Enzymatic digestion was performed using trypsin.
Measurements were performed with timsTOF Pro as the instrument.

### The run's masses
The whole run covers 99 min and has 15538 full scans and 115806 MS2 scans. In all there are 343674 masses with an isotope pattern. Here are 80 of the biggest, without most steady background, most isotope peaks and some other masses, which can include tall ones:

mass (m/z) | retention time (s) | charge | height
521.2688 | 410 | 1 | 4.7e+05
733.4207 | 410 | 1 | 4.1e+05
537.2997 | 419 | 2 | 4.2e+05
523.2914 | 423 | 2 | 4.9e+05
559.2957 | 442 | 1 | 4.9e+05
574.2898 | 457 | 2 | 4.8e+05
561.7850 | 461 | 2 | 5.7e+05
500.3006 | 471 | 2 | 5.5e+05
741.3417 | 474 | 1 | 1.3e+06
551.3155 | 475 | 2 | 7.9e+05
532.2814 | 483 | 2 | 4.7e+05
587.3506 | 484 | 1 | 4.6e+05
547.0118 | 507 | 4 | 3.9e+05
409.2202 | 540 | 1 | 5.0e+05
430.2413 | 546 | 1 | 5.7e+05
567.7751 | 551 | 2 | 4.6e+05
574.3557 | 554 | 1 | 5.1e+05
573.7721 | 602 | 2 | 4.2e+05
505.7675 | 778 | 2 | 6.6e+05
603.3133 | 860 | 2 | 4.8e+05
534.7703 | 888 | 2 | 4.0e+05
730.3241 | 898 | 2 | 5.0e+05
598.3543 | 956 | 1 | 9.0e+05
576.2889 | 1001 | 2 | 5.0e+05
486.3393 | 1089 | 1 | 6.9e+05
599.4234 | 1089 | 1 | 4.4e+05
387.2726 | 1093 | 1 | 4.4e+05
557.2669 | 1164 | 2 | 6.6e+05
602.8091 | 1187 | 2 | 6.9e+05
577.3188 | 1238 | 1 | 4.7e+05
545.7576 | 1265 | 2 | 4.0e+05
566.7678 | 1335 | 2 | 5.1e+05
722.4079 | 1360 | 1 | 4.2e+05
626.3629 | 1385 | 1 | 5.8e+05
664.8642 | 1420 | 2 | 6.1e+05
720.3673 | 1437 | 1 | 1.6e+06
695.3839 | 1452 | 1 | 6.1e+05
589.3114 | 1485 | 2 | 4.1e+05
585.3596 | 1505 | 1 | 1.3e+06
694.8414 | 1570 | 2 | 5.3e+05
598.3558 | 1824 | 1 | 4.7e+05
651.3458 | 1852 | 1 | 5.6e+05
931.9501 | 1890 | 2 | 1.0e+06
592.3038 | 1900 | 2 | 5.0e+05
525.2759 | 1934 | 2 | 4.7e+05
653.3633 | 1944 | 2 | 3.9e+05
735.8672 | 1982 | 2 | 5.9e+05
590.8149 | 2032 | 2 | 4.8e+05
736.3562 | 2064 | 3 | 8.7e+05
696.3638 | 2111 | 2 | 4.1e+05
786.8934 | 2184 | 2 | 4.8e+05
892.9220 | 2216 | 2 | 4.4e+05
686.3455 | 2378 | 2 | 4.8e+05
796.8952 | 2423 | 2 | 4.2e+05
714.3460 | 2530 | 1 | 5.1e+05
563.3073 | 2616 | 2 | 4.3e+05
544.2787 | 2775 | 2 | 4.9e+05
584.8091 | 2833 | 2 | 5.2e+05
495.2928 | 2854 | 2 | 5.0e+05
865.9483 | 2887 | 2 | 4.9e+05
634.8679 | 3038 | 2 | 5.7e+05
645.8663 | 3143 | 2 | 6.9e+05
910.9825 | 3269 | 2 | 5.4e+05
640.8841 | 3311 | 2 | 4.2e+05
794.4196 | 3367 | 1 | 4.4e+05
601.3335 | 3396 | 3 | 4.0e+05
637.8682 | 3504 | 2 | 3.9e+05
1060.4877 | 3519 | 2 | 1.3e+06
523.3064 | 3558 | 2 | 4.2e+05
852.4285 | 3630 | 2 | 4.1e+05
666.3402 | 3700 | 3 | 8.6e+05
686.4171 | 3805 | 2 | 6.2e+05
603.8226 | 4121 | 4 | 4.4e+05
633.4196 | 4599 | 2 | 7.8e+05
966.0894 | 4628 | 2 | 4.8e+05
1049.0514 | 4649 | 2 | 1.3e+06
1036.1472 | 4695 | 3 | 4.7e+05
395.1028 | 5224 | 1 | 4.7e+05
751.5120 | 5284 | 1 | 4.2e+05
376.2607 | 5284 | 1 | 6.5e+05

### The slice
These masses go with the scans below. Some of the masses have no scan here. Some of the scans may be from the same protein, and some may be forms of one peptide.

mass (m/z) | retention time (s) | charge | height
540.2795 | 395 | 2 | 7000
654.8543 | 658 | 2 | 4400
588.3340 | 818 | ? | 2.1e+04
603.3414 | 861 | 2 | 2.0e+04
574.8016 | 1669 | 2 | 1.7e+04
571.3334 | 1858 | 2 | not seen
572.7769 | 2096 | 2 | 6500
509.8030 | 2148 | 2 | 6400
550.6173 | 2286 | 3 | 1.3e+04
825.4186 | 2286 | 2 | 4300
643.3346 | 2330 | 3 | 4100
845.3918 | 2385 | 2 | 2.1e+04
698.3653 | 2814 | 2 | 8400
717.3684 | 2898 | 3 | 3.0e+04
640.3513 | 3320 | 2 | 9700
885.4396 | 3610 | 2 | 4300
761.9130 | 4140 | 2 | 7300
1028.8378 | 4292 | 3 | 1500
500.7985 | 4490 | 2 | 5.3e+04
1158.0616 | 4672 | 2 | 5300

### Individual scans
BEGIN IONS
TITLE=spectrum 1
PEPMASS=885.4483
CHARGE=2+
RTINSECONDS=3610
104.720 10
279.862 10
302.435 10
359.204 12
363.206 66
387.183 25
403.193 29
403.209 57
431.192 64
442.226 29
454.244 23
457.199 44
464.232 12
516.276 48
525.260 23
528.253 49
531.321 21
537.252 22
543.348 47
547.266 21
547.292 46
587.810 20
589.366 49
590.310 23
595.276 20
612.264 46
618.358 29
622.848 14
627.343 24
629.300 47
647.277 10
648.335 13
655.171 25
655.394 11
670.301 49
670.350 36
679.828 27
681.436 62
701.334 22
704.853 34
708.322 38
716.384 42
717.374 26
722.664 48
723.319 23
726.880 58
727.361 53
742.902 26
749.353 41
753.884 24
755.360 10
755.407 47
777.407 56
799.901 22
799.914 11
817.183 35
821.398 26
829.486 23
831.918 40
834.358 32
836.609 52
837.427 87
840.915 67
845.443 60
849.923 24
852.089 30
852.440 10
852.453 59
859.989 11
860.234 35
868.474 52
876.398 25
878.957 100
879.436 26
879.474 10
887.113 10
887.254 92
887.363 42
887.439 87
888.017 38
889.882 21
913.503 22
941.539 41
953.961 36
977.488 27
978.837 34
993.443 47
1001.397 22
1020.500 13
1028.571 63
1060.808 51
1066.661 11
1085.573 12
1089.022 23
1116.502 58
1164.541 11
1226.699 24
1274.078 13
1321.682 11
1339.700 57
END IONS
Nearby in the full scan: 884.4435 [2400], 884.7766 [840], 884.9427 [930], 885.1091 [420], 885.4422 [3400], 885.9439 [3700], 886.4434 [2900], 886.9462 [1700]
Best match: APDFPTGGYIYGISGVR [90%]
Assigned peaks: 840.915: y16-H2O++ | 431.192: b4 | 1339.700: y13 | 528.253: b5 | 629.300: b6 | 670.350: y13++ | 849.923: y16++ | 531.321: y5 | 1164.541: b11-H2O | 1321.682: y13-H2O

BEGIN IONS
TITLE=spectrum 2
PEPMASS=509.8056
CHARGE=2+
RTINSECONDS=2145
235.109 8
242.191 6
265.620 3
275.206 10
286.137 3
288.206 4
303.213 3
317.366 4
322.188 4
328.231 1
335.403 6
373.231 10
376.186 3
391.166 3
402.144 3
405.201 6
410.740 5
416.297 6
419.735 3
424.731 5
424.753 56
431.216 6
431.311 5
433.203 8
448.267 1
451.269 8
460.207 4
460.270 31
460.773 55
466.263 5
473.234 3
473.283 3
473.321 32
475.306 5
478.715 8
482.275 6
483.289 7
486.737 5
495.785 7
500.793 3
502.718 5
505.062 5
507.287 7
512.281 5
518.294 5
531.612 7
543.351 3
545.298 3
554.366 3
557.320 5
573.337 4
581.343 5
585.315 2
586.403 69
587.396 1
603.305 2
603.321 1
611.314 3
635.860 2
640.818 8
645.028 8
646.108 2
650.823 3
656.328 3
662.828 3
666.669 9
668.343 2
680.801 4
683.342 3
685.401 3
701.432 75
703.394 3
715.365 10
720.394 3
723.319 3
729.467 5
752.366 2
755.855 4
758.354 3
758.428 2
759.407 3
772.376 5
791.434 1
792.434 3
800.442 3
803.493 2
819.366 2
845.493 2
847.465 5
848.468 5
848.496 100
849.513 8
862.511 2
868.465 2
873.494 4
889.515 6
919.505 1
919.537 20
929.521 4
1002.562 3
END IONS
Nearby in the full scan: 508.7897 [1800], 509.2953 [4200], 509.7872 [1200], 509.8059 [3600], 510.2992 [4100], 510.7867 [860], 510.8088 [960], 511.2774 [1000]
Best match: VAFDLGLRK [99%]
Assigned peaks: 848.496: y7 | 701.432: y6 | 586.403: y5 | 424.753: y7++ | 473.321: y4 | 460.270: y8++ | 919.537: y8 | 433.203: b4 | 451.269: y8-H2O++ | 416.297: y3 | 376.186: internal FDL | 286.137: internal DLG | 303.213: y2 | 500.793: parent-H2O++ | 603.321: b6

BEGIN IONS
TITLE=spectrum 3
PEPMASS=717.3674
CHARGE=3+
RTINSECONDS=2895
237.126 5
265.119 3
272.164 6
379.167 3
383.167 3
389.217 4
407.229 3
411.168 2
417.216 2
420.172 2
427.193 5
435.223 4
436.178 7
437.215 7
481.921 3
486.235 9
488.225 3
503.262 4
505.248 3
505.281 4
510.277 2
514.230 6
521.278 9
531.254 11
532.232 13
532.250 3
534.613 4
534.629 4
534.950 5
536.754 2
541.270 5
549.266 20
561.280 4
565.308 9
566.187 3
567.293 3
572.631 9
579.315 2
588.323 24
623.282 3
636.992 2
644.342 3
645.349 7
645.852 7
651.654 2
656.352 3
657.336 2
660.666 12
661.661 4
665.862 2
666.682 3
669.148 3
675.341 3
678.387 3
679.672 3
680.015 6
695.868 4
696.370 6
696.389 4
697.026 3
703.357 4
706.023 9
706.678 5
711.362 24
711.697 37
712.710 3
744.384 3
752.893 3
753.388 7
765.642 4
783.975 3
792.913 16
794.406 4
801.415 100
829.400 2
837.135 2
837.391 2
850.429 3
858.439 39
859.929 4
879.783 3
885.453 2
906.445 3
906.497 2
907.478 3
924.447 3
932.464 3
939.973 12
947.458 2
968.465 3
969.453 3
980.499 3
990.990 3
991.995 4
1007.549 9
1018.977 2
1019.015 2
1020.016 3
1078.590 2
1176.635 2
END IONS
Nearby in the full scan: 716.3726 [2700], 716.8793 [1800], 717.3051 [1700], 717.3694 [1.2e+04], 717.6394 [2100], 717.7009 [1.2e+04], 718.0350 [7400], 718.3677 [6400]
Best match: IGTYNPNTNPATVDLKFER [75%]; alternatively other [25%]
Assigned peaks: 801.415: y14++ | 858.439: y15++ | 711.697: parent-NH3+++ | 588.323: y10++ | 711.362: parent-H2O+++ | 549.266: b5 | 792.913: y14-NH3++ | 532.232: b5-NH3 | 939.973: y16++ | 660.666: y17+++ | 531.254: b5-H2O | 1007.549: y8 | 645.852: y11++ isotope | 645.349: y11++ | 436.178: internal GTYN | 696.370: y12++ isotope | 272.164: b3 | 427.193: internal NPNT | 695.868: y12++ | 435.223: b4 | 679.672: y18+++ | 752.893: y13++ | 407.229: a4 | 265.119: internal TY | 744.384: y13-NH3++ | 850.429: b16++ | 906.497: y7 | 1078.590: y9 | 417.216: b4-H2O | 579.315: y4 | 1019.015: y18++

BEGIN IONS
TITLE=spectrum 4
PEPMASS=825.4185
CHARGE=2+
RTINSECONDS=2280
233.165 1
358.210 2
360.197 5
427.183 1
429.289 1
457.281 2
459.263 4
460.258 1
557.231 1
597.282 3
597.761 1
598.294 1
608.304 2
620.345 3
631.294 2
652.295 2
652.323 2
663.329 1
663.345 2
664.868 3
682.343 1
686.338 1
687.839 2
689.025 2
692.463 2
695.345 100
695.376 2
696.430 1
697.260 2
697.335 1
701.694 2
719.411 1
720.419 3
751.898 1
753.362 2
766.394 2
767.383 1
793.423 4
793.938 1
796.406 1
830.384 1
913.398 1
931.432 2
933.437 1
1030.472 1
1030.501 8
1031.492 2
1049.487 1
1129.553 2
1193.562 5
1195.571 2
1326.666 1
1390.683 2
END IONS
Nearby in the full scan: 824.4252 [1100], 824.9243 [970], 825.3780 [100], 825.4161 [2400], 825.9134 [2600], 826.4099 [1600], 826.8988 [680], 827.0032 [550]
Best match: FIPVYVTENM(ox)VGHK [99%]
Assigned peaks: 695.345: y12++ | 1030.501: y9 | 1193.562: y10 | 459.263: internal PVYV | 793.423: parent-CH4SO++ | 597.282: y10++ | 620.345: b5 | 931.432: y8 | 358.210: b3 | 457.281: b4 | 663.345: y12-CH4SO++ | 830.384: y7 | 686.338: y12-H2O++ | 429.289: a4 | 719.411: b6 | 233.165: a2 | 751.898: y13++

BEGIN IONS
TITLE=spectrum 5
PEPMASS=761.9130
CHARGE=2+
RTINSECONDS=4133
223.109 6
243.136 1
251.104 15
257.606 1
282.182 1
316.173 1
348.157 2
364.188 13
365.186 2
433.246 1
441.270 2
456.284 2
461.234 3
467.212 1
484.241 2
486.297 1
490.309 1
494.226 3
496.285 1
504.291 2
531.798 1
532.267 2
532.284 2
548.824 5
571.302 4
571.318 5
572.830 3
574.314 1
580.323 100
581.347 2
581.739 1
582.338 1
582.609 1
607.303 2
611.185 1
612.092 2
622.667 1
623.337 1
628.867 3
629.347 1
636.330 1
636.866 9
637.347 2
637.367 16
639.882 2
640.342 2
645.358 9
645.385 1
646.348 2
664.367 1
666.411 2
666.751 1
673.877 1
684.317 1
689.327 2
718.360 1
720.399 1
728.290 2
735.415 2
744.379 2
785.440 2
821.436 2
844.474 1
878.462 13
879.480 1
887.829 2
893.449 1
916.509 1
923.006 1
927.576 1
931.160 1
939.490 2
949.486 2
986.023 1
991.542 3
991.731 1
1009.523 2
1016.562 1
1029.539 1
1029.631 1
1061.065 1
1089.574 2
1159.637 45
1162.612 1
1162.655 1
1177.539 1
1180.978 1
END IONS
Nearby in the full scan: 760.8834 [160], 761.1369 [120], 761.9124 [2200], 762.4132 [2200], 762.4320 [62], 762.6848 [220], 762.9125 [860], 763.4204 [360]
Best match: SYIPALSALIEM(ox)AK [99%]
Assigned peaks: 580.323: y11++ | 1159.637: y11 | 251.104: b2 | 878.462: y8 | 364.188: b3 | 636.866: y12++ | 645.358: b6 | 223.109: a2 | 571.318: y11-H2O++ | 461.234: b4 | 991.542: y9 | 494.226: y4 | 532.284: b5 | 607.303: y5 | 365.186: y3 | 348.157: y3-NH3 | 433.246: a4 | 282.182: internal IPA | 496.285: y9++ | 720.399: y6 | 531.798: y10++ | 916.509: b9

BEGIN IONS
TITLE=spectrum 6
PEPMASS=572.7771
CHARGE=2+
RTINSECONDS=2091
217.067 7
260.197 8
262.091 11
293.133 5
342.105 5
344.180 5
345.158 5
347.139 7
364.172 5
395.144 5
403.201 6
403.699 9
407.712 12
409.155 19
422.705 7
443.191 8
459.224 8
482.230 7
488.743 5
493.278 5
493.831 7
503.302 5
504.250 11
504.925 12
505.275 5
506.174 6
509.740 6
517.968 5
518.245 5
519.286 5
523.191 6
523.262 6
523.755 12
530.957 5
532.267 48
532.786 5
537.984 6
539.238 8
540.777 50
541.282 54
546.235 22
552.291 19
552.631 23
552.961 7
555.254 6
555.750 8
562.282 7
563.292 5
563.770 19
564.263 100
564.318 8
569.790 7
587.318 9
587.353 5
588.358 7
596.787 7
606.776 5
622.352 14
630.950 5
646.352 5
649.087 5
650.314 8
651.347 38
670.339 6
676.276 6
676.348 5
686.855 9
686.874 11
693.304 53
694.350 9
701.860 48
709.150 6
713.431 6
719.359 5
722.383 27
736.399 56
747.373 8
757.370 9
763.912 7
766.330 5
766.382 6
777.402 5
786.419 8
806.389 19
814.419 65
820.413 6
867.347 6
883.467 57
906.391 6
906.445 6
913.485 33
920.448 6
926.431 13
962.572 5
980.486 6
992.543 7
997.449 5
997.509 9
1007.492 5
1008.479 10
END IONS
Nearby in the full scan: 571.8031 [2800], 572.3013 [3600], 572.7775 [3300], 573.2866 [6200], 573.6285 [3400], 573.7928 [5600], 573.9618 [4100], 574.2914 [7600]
Best match: M(ox)NFNNFTIK [99%]
Assigned peaks: 564.263: parent-NH3++ | 883.467: y7 | 736.399: y6 | 541.282: parent-CH4SO++ isotope | 540.777: parent-CH4SO++ | 409.155: b3 | 563.770: parent-H2O++ | 622.352: y5 | 997.509: y8 | 260.197: y2 | 506.174: b4-NH3 | 980.486: y8-NH3 | 523.191: b4 | 867.347: b7-H2O | 345.158: b3-CH4SO

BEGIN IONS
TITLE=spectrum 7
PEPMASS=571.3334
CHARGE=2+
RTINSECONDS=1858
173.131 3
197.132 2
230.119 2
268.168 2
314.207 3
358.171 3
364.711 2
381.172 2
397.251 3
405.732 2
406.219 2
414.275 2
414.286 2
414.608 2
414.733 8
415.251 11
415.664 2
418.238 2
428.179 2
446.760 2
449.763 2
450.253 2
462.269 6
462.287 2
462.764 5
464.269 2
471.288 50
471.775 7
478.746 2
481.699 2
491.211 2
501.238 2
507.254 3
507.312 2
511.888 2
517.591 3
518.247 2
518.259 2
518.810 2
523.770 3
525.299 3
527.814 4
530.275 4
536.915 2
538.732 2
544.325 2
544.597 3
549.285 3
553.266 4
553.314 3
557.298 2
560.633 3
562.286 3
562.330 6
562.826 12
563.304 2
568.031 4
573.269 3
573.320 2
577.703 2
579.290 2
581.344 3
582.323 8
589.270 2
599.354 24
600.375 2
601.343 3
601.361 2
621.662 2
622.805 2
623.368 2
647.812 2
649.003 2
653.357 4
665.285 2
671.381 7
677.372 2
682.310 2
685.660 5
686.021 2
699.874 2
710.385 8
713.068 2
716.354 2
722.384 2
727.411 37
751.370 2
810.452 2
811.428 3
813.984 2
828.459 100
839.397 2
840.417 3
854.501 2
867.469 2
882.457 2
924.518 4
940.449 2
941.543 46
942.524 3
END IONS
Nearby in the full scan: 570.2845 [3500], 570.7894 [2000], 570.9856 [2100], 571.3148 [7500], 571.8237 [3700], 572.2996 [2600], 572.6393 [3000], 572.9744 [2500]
Best match: SLITQQPLGGK [99%]
Assigned peaks: 828.459: y8 | 471.288: y5 | 941.543: y9 | 727.411: y7 | 599.354: y6 | 562.826: parent-NH3++ | 415.251: b4 | 582.323: y6-NH3 | 414.733: y8++ | 710.385: y7-NH3 | 671.381: b6 | 462.269: y9-H2O++ | 562.330: parent-H2O++ | 462.764: y9-NH3++ | 527.814: y10++ | 653.357: b6-H2O | 924.518: y9-NH3 | 525.299: b5-H2O | 358.171: internal TQQ | 397.251: b4-H2O | 314.207: b3 | 173.131: a2 | 811.428: y8-NH3 | 268.168: internal PLG | 518.810: y10-H2O++ | 406.219: y8-NH3++ | 810.452: y8-H2O | 405.732: y8-H2O++

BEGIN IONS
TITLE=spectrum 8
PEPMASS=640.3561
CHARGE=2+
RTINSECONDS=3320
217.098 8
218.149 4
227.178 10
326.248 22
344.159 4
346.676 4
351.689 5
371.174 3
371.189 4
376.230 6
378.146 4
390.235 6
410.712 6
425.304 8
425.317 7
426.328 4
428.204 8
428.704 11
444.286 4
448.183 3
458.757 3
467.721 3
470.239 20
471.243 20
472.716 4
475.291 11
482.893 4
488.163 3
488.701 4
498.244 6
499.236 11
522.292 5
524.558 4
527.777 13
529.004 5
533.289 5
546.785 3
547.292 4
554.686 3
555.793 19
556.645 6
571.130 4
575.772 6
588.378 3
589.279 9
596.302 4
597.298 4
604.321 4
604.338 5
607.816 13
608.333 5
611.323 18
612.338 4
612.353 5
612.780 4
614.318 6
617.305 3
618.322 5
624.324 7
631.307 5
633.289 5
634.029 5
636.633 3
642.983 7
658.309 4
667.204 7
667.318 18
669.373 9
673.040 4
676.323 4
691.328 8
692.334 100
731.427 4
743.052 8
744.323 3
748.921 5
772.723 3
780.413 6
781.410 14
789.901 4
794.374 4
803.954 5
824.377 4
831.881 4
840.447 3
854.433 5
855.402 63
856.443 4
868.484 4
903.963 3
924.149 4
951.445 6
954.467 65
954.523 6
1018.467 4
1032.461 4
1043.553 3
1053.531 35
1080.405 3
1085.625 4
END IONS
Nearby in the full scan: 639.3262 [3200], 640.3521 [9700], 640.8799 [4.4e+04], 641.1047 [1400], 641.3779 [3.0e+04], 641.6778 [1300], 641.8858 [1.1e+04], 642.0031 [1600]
Best match: LLVVEDHADIR [85%]; alternatively other [15%]
Assigned peaks: 954.467: y8 | 855.402: y7 | 1053.531: y9 | 326.248: b3 | 611.323: y5 | 227.178: b2 | 669.373: b6 | 428.204: y7++ | 425.317: b4

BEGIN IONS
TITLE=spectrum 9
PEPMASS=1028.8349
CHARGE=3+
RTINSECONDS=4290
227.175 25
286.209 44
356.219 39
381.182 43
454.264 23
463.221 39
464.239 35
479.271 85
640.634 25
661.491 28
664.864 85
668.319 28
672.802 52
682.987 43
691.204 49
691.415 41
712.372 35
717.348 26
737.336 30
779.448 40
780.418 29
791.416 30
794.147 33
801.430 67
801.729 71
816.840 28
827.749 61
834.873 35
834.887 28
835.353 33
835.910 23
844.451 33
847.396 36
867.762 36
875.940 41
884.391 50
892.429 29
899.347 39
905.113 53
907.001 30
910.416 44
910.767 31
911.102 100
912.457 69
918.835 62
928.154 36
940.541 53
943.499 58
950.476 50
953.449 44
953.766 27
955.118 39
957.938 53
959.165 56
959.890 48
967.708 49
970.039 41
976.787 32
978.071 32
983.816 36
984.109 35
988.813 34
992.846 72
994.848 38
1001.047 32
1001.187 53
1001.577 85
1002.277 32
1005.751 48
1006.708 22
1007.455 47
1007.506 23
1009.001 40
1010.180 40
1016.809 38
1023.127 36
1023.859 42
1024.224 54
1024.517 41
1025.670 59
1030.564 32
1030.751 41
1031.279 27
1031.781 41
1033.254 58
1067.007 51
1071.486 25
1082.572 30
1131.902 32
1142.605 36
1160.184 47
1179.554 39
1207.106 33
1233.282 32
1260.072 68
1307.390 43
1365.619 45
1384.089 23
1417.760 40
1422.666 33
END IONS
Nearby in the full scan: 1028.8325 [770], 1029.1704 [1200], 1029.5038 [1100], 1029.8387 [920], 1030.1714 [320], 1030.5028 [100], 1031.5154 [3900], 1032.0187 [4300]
Best match: ILEPIYDVEVFVPSDKM(ox)GDVM(ox)SDLQGR [60%]; alternatively other [40%]
Assigned peaks: 1260.072: y22++ | 943.499: b8 | 953.449: y25+++ | 1417.760: b12 | 356.219: b3 | 844.451: b7 | 227.175: b2 | 1071.486: y19++ | 1007.506: parent-CH4SO+++

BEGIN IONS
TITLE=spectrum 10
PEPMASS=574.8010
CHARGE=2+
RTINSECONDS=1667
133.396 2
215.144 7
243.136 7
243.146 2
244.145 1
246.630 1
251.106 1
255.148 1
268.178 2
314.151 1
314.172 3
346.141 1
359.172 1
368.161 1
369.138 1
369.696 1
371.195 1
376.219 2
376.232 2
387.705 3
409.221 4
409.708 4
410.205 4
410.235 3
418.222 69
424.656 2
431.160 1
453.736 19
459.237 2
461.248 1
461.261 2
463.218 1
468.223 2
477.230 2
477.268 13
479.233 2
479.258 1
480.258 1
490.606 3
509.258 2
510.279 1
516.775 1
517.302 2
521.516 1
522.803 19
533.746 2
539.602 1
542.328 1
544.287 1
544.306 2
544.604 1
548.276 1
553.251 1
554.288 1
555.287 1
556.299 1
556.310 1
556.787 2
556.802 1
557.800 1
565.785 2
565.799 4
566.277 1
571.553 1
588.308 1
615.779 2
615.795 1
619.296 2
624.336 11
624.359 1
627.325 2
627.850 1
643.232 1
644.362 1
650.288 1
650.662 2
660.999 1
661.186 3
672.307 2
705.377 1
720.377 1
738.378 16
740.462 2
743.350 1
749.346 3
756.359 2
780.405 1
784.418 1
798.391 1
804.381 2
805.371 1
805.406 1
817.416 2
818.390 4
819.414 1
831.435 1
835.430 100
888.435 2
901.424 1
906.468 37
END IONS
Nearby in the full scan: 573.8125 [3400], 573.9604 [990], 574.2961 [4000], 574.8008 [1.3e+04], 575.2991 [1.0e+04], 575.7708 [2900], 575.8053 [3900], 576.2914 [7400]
Best match: ELAPNFTQTK [99%]
Assigned peaks: 835.430: y7 | 418.222: y7++ | 906.468: y8 | 453.736: y8++ | 738.378: y6 | 477.268: y4 | 624.336: y5 | 243.136: b2 | 565.799: parent-H2O++ | 409.708: y7-NH3++ | 314.172: b3 | 756.359: b7-NH3 | 376.219: y3 | 817.416: y7-H2O | 510.279: y9++ | 369.696: y6++ | 359.172: internal PNF

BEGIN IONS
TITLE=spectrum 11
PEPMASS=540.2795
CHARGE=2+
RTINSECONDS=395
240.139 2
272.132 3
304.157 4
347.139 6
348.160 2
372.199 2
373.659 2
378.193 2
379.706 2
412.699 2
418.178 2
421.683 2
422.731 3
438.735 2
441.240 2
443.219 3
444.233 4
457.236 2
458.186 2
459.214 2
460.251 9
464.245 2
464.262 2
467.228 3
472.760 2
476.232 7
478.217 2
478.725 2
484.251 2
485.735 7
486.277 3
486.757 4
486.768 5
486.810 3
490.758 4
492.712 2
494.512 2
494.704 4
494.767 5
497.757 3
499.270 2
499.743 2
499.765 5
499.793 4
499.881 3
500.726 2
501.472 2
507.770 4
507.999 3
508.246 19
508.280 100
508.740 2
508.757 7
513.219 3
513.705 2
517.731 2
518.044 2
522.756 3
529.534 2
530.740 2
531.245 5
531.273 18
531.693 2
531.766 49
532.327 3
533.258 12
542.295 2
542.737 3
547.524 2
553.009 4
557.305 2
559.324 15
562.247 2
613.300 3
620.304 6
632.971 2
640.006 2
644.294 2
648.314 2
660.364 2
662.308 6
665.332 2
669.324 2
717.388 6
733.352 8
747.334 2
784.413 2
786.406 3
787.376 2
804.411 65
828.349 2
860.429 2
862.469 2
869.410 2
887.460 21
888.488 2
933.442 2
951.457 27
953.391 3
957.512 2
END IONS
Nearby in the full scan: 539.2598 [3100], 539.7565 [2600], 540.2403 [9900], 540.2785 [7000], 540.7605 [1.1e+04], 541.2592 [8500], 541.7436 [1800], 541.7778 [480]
Best match: KM(ox)SGTVGVER [99%]
Assigned peaks: 508.280: parent-CH4SO++ | 804.411: y8 | 531.766: parent-NH3++ | 951.457: y9 | 887.460: y9-CH4SO | 531.273: parent-H2O++ | 559.324: y5 | 460.251: y4 | 476.232: y9++ | 717.388: y7 | 620.304: b6 | 444.233: y9-CH4SO++ | 304.157: y2 | 443.219: y4-NH3 | 467.228: y9-H2O++ | 786.406: y8-H2O | 542.295: y5-NH3 | 933.442: y9-H2O | 660.364: y6

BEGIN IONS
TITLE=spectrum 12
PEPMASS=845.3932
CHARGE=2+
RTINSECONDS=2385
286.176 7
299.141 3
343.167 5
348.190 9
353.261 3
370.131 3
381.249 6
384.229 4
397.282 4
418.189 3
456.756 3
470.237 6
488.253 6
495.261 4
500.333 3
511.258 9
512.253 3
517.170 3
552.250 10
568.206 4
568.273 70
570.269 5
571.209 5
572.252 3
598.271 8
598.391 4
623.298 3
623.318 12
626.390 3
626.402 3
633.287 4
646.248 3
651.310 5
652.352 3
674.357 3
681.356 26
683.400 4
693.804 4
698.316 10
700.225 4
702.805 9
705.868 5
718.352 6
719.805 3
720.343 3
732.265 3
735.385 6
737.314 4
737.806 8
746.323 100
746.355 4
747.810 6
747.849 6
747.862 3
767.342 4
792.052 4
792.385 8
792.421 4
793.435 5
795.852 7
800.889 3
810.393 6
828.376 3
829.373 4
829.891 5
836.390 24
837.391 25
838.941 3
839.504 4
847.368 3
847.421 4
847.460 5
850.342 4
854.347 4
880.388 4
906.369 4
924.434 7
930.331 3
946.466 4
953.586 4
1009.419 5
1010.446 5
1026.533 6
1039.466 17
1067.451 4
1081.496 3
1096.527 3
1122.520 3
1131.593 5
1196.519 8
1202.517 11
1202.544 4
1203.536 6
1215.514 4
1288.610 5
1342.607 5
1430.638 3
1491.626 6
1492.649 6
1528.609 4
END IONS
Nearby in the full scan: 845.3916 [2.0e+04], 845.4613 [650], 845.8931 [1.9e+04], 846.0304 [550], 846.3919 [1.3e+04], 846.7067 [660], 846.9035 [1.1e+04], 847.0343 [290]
Best match: VVSW(ox)YDNEIGYSNK [90%]
Assigned peaks: 746.323: y12++ | 568.273: y5 | 681.356: y6 | 836.390: parent-H2O++ | 1039.466: y9 | 623.318: a5 | 348.190: y3 | 702.805: y11++ | 511.258: y4 | 737.806: y12-NH3++ | 792.385: y7-H2O | 924.434: y8 | 795.852: y13++ | 286.176: b3 | 1491.626: y12 | 810.393: y7 | 470.237: b4-H2O | 488.253: b4 | 1009.419: b8 | 651.310: b5 | 1342.607: b11 | 880.388: b7 | 693.804: y11-H2O++ | 737.314: y12-H2O++ | 1202.544: y10 | 568.206: internal SW(ox)YD | 1122.520: b9

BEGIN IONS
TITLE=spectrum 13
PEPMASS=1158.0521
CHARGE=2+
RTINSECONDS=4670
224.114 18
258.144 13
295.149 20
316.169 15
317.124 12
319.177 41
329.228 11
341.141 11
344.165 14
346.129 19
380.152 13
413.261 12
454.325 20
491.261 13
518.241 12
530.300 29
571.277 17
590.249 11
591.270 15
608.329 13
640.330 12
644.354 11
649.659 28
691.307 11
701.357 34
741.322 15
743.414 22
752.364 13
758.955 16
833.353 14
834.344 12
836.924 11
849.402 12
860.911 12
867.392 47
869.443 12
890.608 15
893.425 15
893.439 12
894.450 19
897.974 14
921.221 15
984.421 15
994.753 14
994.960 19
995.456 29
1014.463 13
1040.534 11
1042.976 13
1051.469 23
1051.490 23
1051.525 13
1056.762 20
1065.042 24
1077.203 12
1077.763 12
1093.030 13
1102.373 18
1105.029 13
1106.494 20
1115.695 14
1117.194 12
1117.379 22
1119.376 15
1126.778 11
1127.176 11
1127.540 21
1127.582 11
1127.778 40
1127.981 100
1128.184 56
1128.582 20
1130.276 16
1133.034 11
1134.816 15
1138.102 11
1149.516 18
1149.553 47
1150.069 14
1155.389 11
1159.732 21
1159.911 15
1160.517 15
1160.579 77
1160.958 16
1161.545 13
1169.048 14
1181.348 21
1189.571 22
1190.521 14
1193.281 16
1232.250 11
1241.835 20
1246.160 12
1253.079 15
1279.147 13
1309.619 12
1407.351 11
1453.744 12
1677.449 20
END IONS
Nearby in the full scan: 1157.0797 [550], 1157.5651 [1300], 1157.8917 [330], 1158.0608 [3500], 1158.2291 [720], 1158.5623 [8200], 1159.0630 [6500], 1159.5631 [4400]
Best match: TILW(ox)NGPAGVFEFDNFTAGSR [35%]; alternatively other [65%]
Assigned peaks: 1149.553: parent-NH3++ | 867.392: y8 | 319.177: y3 | 701.357: b6 | 530.300: b4 | 893.425: y17++ | 491.261: y5 | 752.364: y7 | 1014.463: y9 | 869.443: b8

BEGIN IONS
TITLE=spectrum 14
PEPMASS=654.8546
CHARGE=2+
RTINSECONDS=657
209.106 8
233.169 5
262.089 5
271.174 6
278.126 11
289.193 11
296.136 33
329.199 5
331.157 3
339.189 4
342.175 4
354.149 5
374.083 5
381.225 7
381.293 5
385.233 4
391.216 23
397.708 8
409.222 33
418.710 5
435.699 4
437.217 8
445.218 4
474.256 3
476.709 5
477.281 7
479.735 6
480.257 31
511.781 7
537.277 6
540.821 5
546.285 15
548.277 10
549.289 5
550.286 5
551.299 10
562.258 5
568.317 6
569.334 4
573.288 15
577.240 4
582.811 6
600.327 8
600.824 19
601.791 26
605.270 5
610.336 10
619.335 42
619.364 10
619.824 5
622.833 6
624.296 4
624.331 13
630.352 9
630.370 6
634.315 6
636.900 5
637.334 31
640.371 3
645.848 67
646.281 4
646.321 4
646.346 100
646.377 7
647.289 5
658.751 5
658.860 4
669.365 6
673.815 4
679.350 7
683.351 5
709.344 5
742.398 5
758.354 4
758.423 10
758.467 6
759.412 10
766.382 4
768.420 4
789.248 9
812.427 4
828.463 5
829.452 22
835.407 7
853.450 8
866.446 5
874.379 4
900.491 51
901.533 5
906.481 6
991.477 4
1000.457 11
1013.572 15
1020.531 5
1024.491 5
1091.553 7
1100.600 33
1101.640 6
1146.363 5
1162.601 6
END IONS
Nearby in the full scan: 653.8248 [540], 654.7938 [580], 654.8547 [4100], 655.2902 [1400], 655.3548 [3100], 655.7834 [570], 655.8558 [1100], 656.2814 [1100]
Best match: AHSIAAQGGINAAK [99%]
Assigned peaks: 646.346: parent-NH3++ | 645.848: parent-H2O++ | 900.491: y10 | 619.335: y13++ | 296.136: b3 | 1100.600: y12 | 409.222: b4 | 480.257: b5 | 391.216: b4-H2O | 829.452: y9 | 1013.572: y11 | 573.288: b13-NH3++ | 546.285: b12++ | 289.193: y3 | 278.126: b3-H2O | 758.423: y8 | 551.299: b6 | 610.336: y13-H2O++ | 630.352: y7 | 209.106: b2 | 679.350: b7 | 381.225: a4 | 1091.553: b12 | 906.481: b10 | 1162.601: b13 | 537.277: b12-H2O++ | 1020.531: b11 | 812.427: y9-NH3 | 342.175: internal GGIN

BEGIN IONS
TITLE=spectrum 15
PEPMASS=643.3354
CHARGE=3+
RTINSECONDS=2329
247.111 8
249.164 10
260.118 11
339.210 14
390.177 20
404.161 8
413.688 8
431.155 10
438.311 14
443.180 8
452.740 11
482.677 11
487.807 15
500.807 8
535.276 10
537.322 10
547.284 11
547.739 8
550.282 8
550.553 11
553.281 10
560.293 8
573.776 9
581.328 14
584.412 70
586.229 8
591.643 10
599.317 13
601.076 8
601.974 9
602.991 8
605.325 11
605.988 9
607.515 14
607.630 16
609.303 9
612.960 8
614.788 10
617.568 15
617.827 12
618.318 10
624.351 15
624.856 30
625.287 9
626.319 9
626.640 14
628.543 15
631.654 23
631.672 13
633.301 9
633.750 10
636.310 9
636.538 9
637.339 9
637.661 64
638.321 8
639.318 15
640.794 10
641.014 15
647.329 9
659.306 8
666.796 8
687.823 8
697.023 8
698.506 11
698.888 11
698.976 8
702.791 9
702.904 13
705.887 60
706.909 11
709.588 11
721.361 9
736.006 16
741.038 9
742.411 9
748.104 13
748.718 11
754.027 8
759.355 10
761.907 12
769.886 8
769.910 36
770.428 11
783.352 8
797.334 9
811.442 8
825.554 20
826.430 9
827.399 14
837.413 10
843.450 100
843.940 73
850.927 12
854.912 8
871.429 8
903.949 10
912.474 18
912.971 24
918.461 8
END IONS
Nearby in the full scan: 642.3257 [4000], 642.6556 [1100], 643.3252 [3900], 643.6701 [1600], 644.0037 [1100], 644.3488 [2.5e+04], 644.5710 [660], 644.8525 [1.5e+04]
Best match: NQFQYSSTM(ox)QIPVLKK [90%]
Assigned peaks: 843.450: y14++ | 584.412: y5 | 637.661: parent-NH3+++ | 705.887: y12++ | 769.910: y13++ | 825.554: y7 | 390.177: b3 | 624.351: y11++ | 605.325: y15+++ | 537.322: y9++

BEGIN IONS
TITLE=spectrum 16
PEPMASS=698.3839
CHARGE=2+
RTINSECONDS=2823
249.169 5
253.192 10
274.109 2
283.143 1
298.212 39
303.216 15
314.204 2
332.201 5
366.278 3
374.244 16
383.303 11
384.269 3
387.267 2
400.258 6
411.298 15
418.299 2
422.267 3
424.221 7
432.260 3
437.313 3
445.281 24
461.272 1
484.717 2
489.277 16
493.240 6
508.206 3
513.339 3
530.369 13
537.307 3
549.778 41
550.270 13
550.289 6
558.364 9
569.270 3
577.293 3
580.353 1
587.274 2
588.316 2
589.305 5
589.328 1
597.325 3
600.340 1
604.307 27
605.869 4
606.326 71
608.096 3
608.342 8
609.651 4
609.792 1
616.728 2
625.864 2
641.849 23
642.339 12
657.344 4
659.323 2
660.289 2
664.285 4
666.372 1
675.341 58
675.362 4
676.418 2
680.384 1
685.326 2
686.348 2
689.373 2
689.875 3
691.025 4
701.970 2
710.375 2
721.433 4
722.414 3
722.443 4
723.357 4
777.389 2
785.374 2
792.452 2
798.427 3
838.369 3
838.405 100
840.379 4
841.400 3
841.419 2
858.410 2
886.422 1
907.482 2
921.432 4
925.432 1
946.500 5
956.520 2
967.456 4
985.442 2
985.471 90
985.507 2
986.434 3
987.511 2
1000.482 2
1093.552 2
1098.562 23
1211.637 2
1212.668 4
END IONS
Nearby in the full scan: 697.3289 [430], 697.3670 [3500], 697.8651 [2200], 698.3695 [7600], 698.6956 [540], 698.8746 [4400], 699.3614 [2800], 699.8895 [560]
Best match: IALLFYADGEKR [99%]
Assigned peaks: 838.405: y7 | 985.471: y8 | 606.326: y10++ | 675.341: y6 | 549.778: y9++ | 298.212: b3 | 604.307: y5 | 445.281: internal ALLF | 641.849: y11++ | 1098.562: y9 | 374.244: internal LLF | 489.277: y4 | 411.298: b4 | 303.216: y2 | 530.369: a5 | 383.303: a4 | 558.364: b5 | 424.221: internal LFY | 493.240: y8++ | 946.500: b9-H2O | 967.456: y8-H2O | 657.344: y6-H2O | 721.433: b6 | 537.307: internal LLFY | 432.260: y3 | 597.325: y10-H2O++ | 689.875: parent-NH3++ | 907.482: b8 | 1093.552: b10 | 1211.637: y10 | 587.274: y5-NH3 | 689.373: parent-H2O++ | 792.452: b7

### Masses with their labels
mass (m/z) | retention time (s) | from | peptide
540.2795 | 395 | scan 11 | KM(ox)SGTVGVER
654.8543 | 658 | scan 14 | AHSIAAQGGINAAK
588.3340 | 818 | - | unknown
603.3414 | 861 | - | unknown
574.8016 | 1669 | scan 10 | ELAPNFTQTK
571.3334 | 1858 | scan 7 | SLITQQPLGGK
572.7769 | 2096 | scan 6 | M(ox)NFNNFTIK
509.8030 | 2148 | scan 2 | VAFDLGLRK
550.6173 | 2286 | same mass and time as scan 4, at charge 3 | FIPVYVTENM(ox)VGHK
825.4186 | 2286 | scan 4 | FIPVYVTENM(ox)VGHK
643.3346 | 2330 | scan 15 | NQFQYSSTM(ox)QIPVLKK
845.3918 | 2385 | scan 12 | VVSW(ox)YDNEIGYSNK
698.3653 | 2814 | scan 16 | IALLFYADGEKR
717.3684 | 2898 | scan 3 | IGTYNPNTNPATVDLKFER (uncertain)
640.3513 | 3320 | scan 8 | LLVVEDHADIR
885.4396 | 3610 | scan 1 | APDFPTGGYIYGISGVR
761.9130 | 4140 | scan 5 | SYIPALSALIEM(ox)AK
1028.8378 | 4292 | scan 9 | ILEPIYDVEVFVPSDKM(ox)GDVM(ox)SDLQGR (uncertain)
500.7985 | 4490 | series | probably a PEG-type polymer or detergent, one of a series 44.026 Da apart in neutral mass
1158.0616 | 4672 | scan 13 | TILW(ox)NGPAGVFEFDNFTAGSR (only a guess)